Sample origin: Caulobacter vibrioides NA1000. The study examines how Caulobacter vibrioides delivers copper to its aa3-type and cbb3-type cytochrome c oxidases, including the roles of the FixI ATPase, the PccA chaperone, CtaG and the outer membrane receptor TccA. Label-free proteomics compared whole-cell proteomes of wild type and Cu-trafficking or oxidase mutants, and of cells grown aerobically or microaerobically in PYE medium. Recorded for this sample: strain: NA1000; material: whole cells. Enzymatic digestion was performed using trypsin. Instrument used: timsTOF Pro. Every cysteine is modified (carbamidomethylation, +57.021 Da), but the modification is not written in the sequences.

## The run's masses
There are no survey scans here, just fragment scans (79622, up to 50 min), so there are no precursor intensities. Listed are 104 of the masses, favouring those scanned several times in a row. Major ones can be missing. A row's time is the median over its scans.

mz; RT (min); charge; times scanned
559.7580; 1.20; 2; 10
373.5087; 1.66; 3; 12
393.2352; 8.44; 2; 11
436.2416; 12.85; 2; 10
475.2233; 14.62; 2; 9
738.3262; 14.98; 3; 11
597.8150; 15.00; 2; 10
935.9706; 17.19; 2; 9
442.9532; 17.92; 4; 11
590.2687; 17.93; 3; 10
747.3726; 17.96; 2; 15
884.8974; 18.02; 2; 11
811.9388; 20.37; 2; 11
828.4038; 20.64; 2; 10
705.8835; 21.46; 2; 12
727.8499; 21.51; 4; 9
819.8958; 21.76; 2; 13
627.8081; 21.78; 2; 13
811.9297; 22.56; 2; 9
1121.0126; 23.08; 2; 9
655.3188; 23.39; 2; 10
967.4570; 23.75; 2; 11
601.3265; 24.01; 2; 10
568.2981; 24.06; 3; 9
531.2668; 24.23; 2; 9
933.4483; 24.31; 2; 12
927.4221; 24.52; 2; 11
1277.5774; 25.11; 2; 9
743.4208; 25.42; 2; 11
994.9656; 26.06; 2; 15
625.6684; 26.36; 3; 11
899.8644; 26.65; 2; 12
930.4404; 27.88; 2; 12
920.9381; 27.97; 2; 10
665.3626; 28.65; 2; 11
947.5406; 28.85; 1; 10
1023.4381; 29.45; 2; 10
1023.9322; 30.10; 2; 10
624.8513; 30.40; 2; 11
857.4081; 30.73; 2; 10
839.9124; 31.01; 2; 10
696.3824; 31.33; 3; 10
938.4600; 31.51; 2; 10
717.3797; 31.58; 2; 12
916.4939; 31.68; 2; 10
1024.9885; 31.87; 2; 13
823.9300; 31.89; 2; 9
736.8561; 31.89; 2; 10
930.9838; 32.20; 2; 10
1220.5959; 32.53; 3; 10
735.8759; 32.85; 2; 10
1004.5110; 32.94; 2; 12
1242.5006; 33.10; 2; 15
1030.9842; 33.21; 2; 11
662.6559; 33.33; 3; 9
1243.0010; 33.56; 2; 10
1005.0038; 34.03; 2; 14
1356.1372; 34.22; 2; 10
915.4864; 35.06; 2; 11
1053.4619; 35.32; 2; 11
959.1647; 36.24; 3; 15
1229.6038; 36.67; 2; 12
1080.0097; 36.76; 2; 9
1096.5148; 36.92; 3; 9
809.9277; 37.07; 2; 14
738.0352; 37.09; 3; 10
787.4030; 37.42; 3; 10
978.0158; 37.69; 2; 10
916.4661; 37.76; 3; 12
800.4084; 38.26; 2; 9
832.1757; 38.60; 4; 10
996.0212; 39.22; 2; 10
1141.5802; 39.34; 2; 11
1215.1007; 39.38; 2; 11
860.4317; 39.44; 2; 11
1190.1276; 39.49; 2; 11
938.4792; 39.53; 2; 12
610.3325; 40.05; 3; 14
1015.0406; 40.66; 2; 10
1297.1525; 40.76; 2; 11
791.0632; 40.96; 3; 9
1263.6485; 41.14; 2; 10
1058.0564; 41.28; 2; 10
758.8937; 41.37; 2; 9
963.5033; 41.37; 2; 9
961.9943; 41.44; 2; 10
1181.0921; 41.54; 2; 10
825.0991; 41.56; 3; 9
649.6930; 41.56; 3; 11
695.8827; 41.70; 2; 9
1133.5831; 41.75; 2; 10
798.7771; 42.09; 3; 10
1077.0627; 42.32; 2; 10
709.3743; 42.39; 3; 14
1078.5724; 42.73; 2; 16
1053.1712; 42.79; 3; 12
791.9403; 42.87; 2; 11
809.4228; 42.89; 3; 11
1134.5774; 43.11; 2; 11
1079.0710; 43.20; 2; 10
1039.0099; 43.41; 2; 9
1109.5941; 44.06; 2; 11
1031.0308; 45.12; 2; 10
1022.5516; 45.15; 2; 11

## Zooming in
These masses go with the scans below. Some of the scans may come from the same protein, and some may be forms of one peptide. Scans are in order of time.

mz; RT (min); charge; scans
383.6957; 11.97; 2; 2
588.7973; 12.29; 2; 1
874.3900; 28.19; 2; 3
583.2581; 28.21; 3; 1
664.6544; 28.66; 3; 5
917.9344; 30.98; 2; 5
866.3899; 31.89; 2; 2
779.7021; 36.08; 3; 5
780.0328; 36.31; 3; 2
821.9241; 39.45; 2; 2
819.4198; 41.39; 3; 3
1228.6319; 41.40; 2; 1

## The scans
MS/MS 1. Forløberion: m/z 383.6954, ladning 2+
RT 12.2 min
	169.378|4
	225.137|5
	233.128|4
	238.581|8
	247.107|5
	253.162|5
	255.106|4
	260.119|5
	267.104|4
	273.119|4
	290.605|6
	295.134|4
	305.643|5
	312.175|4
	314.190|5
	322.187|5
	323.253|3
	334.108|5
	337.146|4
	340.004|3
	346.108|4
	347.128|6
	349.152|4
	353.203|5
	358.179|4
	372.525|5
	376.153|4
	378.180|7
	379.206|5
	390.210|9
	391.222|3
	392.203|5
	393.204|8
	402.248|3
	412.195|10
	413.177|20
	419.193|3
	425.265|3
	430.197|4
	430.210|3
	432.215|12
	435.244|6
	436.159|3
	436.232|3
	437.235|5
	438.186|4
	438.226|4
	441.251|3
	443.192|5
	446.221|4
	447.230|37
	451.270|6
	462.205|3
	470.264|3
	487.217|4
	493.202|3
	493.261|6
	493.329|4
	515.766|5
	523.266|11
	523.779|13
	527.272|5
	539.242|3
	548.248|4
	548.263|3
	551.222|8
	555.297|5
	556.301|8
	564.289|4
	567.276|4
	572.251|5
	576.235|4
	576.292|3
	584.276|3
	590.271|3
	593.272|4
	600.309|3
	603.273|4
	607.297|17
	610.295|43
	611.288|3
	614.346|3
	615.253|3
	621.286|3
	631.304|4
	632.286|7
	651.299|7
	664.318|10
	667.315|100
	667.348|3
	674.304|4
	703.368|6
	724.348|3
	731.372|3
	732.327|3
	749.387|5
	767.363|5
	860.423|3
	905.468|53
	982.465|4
Leading candidate: VGYGQSR
Match probability: 65%
Peak assignments: internal GQS-H2O = 255.106; internal GQS = 273.119; internal YGQ = 349.152; y3 = 390.210; y4-NH3 = 430.210; y4 = 447.230; y5-NH3 = 593.272; y5 = 610.295; y6 = 667.315

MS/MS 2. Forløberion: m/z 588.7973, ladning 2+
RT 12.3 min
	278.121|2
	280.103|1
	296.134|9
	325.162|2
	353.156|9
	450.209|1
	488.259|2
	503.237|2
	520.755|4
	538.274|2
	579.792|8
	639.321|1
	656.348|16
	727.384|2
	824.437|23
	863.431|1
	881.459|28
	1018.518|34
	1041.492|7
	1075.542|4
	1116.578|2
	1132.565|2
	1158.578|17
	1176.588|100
Leading candidate: TGHGPAPAGGGAAR
Match probability: 99%
Peak assignments: b3 = 296.134; a4 = 325.162; b4 = 353.156; b5 = 450.209; y6 = 488.259; b6-H2O = 503.237; y13²⁺ = 538.274; parent-H2O²⁺ = 579.792; y8-NH3 = 639.321; y8 = 656.348; y9 = 727.384; y10 = 824.437; y11 = 881.459; y12 = 1018.518; y13 = 1075.542; parent = 1176.588

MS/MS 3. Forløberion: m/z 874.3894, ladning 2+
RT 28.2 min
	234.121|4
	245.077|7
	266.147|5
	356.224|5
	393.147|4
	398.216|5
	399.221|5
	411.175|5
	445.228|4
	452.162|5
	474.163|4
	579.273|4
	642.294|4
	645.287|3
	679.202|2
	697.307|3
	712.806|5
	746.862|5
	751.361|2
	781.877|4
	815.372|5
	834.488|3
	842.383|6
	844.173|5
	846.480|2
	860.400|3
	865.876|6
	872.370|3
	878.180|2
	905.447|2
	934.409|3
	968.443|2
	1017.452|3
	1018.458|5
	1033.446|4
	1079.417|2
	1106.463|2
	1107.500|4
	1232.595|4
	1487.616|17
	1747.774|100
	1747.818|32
Leading candidate: FIHDESFGTAAYM(+15.99)DK
Match probability: 90%
Peak assignments: b3 = 398.216; y5-CH4SO = 579.273; b5 = 642.294; y7-CH4SO = 751.361; y7 = 815.372; parent-CH4SO²⁺ = 842.383; parent-NH3²⁺ = 865.876; y8 = 872.370; y10 = 1106.463; y13 = 1487.616

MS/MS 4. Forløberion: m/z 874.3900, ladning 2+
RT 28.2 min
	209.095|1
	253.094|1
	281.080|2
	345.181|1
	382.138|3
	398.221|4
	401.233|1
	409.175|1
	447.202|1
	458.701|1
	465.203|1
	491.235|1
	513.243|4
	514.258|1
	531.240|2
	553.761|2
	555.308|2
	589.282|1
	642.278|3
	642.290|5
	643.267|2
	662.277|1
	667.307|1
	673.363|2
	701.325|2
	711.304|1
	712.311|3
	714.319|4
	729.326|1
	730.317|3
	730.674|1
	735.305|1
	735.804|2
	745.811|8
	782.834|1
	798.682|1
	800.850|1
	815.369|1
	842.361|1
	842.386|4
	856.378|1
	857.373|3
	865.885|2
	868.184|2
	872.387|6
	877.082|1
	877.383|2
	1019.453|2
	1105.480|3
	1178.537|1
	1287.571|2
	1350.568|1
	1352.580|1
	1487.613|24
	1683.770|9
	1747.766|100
Same precursor as scan 3 and at about the same time. Shared peaks include that scan's b3, b5, y7, y8 and y13.
Leading candidate: FIHDESFGTAAYM(+15.99)DK
Match probability: 99%
Peak assignments: y3-CH4SO = 345.181; internal HDE = 382.138; b3 = 398.221; y3 = 409.175; b4 = 513.243; b5 = 642.290; y5 = 643.267; a6 = 701.325; b6-H2O = 711.304; y6 = 714.319; b6 = 729.326; y13-H2O²⁺ = 735.305; y13-NH3²⁺ = 735.804; y14²⁺ = 800.850; y7 = 815.369; parent-CH4SO²⁺ = 842.386; parent-NH3²⁺ = 865.885; y8 = 872.387; y9 = 1019.453; b10 = 1105.480; y12 = 1350.568; y13 = 1487.613; parent = 1747.766

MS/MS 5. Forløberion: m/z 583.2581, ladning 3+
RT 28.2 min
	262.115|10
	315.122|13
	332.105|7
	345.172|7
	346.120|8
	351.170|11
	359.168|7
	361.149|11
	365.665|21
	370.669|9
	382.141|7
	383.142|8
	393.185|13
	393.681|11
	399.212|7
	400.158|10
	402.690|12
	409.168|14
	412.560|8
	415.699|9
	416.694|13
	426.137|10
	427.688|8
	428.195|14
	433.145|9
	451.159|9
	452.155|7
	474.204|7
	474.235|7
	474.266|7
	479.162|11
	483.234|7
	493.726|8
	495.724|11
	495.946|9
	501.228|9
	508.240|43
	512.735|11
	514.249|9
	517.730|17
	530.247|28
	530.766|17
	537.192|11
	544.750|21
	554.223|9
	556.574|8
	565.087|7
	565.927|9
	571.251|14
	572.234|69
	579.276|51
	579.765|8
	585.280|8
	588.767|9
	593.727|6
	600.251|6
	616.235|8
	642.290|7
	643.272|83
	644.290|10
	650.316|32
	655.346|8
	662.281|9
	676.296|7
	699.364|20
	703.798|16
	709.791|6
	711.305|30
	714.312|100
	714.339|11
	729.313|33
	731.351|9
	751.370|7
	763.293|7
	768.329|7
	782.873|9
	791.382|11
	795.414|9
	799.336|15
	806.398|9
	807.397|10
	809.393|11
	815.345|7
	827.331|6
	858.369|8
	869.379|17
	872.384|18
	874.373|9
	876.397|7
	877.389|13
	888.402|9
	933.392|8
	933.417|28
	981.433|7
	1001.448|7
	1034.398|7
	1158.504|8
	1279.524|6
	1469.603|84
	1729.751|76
The same neutral mass as scan 4, in a different charge state and at about the same time. The peaks in common include scan 4's b5, b6, y3, y5, y6 and y8.
Leading candidate: FIHDESFGTAAYM(+15.99)DK
Match probability: 99%
Peak assignments: internal DES = 332.105; internal AYM(+15.99) = 382.141; y3 = 409.168; y8-H2O²⁺ = 427.688; y9-H2O²⁺ = 501.228; y4-CH4SO = 508.240; b9²⁺ = 517.730; y10-H2O²⁺ = 544.750; y4-H2O = 554.223; y4 = 572.234; y5-CH4SO = 579.276; b11-H2O²⁺ = 579.765; b11²⁺ = 588.767; b5 = 642.290; y5 = 643.272; b6-H2O = 711.305; y6 = 714.312; b6 = 729.313; y7 = 815.345; b7-H2O = 858.369; y8 = 872.384; b7 = 876.397; b8 = 933.417; y9-H2O = 1001.448; b11-H2O = 1158.504; y13-H2O = 1469.603

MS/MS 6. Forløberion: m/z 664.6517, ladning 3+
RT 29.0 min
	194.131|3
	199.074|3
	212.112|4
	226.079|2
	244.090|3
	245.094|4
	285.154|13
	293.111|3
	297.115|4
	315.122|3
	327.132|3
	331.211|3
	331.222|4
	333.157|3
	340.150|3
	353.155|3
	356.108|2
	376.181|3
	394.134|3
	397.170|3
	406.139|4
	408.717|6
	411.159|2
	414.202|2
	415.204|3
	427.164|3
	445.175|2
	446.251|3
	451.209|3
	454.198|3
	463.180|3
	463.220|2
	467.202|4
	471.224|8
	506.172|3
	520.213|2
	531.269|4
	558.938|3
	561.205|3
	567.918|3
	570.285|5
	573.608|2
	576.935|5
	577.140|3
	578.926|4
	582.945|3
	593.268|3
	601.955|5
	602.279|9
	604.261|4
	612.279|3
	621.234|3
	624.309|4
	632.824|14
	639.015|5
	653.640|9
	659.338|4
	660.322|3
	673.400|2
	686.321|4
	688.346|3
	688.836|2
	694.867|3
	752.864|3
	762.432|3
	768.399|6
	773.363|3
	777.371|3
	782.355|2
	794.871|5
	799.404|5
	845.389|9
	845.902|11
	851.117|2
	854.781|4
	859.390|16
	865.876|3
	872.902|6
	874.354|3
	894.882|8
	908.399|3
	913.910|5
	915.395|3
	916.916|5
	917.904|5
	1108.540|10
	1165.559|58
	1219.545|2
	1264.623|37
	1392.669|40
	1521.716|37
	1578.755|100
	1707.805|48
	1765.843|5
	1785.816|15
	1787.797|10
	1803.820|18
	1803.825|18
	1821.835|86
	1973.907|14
Leading candidate: GLNEGQ(+0.98)QVGYELEQDRR
Match probability: 55%
Runners-up: GLNEGQQ(+0.98)VGYELEQDRR (40%)
Positional isomers that this scan does not fully resolve.
Peak assignments for the leading candidate: b3 = 285.154; y2 = 331.222; b4-NH3 = 397.170; y6²⁺ = 408.717; b4 = 414.202; y3 = 446.251; b5-NH3 = 454.198; internal GYEL = 463.220; b5 = 471.224; y10-NH3²⁺ = 624.309; y10²⁺ = 632.824; y5-NH3 = 686.321; y11-NH3²⁺ = 688.346; y12-NH3²⁺ = 752.864; y6-NH3 = 799.404; y14-H2O²⁺ = 845.389; y14-NH3²⁺ = 845.902; y8 = 1108.540; y9 = 1165.559; y10 = 1264.623; y11 = 1392.669; y12 = 1521.716; y13 = 1578.755; y14 = 1707.805; y15-H2O = 1803.825; y15 = 1821.835

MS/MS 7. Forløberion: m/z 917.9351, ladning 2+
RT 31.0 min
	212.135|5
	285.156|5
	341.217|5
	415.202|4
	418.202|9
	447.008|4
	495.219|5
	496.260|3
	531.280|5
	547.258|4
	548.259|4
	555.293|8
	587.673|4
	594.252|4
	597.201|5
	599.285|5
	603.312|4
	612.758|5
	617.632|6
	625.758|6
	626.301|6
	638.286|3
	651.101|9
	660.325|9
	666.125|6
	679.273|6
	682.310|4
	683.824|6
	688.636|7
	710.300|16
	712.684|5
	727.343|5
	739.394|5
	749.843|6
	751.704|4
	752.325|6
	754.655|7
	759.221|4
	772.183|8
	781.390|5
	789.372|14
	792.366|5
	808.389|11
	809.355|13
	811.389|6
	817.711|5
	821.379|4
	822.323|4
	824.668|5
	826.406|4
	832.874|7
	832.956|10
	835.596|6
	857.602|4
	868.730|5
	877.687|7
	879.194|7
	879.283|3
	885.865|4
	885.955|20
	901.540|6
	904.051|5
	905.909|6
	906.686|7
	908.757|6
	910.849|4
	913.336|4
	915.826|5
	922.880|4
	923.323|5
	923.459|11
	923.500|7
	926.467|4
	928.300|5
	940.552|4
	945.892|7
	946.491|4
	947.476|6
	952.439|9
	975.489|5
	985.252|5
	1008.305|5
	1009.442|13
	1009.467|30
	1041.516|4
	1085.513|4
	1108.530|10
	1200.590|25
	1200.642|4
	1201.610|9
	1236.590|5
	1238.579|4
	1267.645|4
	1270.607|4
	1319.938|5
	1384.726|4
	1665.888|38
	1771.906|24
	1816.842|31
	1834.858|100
Leading candidate: GLNEGQQVGYELEQDR
Match probability: 99%
Peak assignments: b3 = 285.156; y3 = 418.202; b6 = 599.285; y5 = 660.325; b7-NH3 = 710.300; b7 = 727.343; y6 = 789.372; b8-H2O = 808.389; b8 = 826.406; y14²⁺ = 832.874; y7 = 952.439; y8 = 1009.467; y9 = 1108.530; y10 = 1236.590; b12-H2O = 1270.607; parent = 1834.858

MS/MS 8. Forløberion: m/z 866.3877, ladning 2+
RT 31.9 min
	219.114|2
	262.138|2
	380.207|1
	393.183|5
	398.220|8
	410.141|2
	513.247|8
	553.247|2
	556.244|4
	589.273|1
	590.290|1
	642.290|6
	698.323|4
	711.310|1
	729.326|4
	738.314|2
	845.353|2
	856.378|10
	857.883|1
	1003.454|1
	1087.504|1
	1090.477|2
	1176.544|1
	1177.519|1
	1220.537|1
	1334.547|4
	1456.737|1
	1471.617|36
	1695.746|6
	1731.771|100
Against scan 5, this peptide measures about 15.99 Da lighter. Recurring here: scan 5's b5 and b6. Moved by the same mass: scan 5's y3 to 393.183, y4 to 556.244, y6 to 698.323, y8 to 856.378.
Leading candidate: FIHDESFGTAAYMDK
Match probability: 99%
Peak assignments: y2 = 262.138; b3-H2O = 380.207; y3 = 393.183; b3 = 398.220; internal YMD = 410.141; b4 = 513.247; b10²⁺ = 553.247; y4 = 556.244; b5 = 642.290; y6 = 698.323; b6-H2O = 711.310; b6 = 729.326; y8 = 856.378; parent-NH3²⁺ = 857.883; y9 = 1003.454; b10-H2O = 1087.504; y10 = 1090.477; b11 = 1176.544; y12 = 1334.547; y13 = 1471.617; parent = 1731.771

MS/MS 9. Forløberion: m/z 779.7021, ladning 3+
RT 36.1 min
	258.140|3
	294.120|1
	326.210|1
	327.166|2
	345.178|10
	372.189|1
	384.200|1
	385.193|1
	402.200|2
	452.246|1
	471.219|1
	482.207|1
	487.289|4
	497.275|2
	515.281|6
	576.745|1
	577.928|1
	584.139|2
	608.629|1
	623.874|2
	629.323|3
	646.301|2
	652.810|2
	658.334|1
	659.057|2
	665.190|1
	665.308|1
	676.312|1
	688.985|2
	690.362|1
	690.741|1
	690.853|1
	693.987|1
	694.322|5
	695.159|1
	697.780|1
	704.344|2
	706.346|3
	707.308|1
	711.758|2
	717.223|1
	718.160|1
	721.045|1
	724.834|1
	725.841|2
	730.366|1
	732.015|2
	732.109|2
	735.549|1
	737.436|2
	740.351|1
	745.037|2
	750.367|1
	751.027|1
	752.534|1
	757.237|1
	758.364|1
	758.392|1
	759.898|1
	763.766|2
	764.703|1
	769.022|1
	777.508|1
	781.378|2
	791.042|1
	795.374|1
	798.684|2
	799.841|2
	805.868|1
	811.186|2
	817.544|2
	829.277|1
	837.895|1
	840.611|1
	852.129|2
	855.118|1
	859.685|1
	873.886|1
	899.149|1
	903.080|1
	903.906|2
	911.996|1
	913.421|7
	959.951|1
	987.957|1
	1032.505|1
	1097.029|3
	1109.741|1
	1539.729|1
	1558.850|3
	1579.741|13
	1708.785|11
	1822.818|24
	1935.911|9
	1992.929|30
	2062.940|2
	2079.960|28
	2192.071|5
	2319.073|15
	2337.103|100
Leading candidate: SGLSGLNEGDQVAYELEEDRR
Match probability: 90%
Peak assignments: b4-H2O = 327.166; b4 = 345.178; internal SGLN = 372.189; b5 = 402.200; a6 = 487.289; b6-H2O = 497.275; b6 = 515.281; b7 = 629.323; y5 = 704.344; b8-H2O = 740.351; b8 = 758.364; y13-H2O²⁺ = 781.378; y16-NH3²⁺ = 959.951; y17-H2O²⁺ = 987.957; y19²⁺ = 1097.029; y13 = 1579.741; y14 = 1708.785; y15 = 1822.818; y16 = 1935.911; y17 = 1992.929; y18-NH3 = 2062.940; y18 = 2079.960; parent = 2337.103

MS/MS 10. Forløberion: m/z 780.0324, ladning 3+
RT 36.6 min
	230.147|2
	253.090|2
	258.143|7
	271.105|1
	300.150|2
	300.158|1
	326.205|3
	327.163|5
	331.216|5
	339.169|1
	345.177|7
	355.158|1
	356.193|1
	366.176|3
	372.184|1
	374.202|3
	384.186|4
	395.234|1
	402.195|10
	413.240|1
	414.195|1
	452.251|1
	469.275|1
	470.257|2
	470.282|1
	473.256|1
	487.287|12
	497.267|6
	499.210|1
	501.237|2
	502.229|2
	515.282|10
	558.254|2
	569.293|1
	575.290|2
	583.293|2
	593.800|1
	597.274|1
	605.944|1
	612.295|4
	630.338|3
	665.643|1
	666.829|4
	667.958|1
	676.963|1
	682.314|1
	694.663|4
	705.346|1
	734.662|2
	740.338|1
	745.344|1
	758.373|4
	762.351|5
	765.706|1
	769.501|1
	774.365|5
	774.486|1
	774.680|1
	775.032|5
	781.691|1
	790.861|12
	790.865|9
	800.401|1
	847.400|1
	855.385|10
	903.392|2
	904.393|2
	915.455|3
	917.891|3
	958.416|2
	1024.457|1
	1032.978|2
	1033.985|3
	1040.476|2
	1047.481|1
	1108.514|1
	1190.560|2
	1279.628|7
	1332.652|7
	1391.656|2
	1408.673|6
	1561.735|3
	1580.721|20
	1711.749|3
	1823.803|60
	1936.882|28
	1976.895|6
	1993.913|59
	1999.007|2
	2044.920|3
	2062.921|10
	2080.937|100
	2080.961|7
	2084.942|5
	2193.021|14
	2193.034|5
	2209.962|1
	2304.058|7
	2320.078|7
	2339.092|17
Relative to scan 9, the neutral mass is about 0.99 Da heavier. The peaks in common include that scan's b4, b5, b6 and b8. Shifted by that mass: that scan's y13 to 1580.721, y15 to 1823.803, y16 to 1936.882, y17 to 1993.913, y18 to 2080.937.
Leading candidate: SGLSGLNEGDQ(+0.98)VAYELEEDRR
Match probability: 98%
Peak assignments: a3 = 230.147; b3 = 258.143; internal Q(+0.98)VA = 300.158; b4-H2O = 327.163; y2 = 331.216; b4 = 345.177; a5 = 374.202; b5-H2O = 384.186; b5 = 402.195; a6 = 487.287; b6-H2O = 497.267; b6 = 515.282; y4 = 575.290; b7-NH3 = 612.295; b8 = 758.373; y12²⁺ = 762.351; y13²⁺ = 790.865; y14²⁺ = 855.385; y15-H2O²⁺ = 903.392; y10 = 1279.628; y11-NH3 = 1391.656; y11 = 1408.673; y13 = 1580.721; y15 = 1823.803; y16 = 1936.882; y17-NH3 = 1976.895; y17 = 1993.913; y18-H2O = 2062.921; y18 = 2080.937

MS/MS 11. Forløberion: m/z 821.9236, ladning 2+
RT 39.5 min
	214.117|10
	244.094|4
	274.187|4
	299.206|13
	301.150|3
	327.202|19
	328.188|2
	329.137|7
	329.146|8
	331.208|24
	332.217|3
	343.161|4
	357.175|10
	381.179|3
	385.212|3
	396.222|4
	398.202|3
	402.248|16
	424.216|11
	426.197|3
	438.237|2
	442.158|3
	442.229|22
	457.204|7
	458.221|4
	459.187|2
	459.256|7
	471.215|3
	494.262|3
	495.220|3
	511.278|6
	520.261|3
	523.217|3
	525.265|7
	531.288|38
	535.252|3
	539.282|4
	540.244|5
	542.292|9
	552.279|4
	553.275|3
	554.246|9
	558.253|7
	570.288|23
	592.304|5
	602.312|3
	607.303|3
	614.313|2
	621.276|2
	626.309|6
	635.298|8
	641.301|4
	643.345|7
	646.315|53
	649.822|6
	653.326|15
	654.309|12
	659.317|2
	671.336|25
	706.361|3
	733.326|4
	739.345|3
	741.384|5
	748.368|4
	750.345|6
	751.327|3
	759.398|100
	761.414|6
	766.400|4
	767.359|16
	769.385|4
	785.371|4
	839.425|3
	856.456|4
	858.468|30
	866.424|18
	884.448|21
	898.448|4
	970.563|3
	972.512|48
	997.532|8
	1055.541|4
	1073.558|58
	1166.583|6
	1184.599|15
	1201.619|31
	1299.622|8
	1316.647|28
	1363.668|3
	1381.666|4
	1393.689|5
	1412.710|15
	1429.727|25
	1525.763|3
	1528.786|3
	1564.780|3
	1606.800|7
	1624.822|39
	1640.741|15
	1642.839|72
Leading candidate: unassigned

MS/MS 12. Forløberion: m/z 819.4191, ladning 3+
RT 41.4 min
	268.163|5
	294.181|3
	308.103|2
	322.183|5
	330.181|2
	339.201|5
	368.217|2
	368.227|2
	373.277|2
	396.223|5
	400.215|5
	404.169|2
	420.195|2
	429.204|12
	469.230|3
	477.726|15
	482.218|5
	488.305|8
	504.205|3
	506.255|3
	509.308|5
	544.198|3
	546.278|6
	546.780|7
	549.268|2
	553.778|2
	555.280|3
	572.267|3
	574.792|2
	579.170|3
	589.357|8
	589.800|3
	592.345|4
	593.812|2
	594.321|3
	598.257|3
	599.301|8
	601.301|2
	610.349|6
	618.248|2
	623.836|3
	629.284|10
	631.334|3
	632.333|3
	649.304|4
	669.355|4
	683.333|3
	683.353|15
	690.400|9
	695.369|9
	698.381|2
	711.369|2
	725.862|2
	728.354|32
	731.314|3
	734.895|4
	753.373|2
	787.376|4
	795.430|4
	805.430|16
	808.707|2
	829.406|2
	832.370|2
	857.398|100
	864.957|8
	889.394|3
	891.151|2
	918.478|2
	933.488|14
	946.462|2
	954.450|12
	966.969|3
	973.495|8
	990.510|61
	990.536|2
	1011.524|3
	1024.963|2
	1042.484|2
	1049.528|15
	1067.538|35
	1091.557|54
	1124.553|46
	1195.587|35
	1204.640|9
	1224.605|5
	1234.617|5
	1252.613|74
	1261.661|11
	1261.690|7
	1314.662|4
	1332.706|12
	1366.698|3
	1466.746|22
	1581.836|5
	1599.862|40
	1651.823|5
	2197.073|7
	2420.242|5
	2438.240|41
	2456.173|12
Leading candidate: HAICFVEPLGAGLTGQDTTDIIK
Match probability: 99%
Peak assignments: internal PLG = 268.163; b3 = 322.183; internal PLGA = 339.201; y3 = 373.277; internal PLGAG = 396.223; b7-H2O²⁺ = 420.195; b7²⁺ = 429.204; b8²⁺ = 477.726; b4 = 482.218; y4 = 488.305; internal PLGAGL = 509.308; y10²⁺ = 546.278; y10²⁺ iso1 = 546.780; b10-H2O²⁺ = 553.778; y5 = 589.357; y11-H2O²⁺ = 593.812; b5 = 629.284; y12²⁺ = 631.334; b13²⁺ = 683.353; y6 = 690.400; y14²⁺ = 695.369; b6 = 728.354; b15-H2O²⁺ = 753.373; y7 = 805.430; a7 = 829.406; b7 = 857.398; y17²⁺ = 864.957; y8 = 933.488; b8 = 954.450; y9-NH3 = 973.495; y9 = 990.510; b20²⁺ = 1042.484; b9-H2O = 1049.528; b9 = 1067.538; y10 = 1091.557; b10 = 1124.553; b11 = 1195.587; y11 = 1204.640; b12-H2O = 1234.617; b12 = 1252.613; y12 = 1261.661; y13 = 1332.706; b14 = 1466.746; y16-H2O = 1581.836; y16 = 1599.862; b16 = 1651.823; b21 = 2197.073

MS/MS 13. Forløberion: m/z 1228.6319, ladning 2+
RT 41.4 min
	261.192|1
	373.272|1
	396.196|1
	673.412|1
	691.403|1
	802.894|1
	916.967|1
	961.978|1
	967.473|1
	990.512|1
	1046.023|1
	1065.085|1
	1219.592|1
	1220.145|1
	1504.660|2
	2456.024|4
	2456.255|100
Leading candidate: HAICFVEPLGAGLTGQDTTDIIK
Match probability: 60%
Peak assignments: y9 = 990.512; parent = 2456.255

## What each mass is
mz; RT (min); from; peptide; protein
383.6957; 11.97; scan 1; VGYGQSR (uncertain); -
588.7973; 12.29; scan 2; TGHGPAPAGGGAAR; cspC
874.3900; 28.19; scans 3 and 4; FIHDESFGTAAYM(+15.99)DK; rbfA
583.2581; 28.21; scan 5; FIHDESFGTAAYM(+15.99)DK; rbfA
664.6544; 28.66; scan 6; GLNEGQ(+0.98)QVGYELEQDRR (site uncertain); cspC
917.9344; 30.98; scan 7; GLNEGQQVGYELEQDR; cspC
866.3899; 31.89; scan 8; FIHDESFGTAAYMDK; rbfA
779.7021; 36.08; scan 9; SGLSGLNEGDQVAYELEEDRR; cspC
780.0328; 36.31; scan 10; SGLSGLNEGDQ(+0.98)VAYELEEDRR; cspC
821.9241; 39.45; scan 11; unlabelled; -
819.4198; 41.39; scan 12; HAICFVEPLGAGLTGQDTTDIIK; rbfA
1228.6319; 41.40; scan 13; HAICFVEPLGAGLTGQDTTDIIK (uncertain); rbfA, if the peptide is right

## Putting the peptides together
- Scans 2, 6, 7, 9 and 10: 4 peptides of Cold shock protein (cspC, D9HP82). These scans cover residues 37-57, 69-82 and 148-164 of its 176 residues.
- Scans 3, 4, 5, 8 and 12: 2 peptides of Ribosome-binding factor A (rbfA, B8GWZ3). These scans cover residues 62-84 and 111-125 of its 149 residues. Scan 13 may belong here too.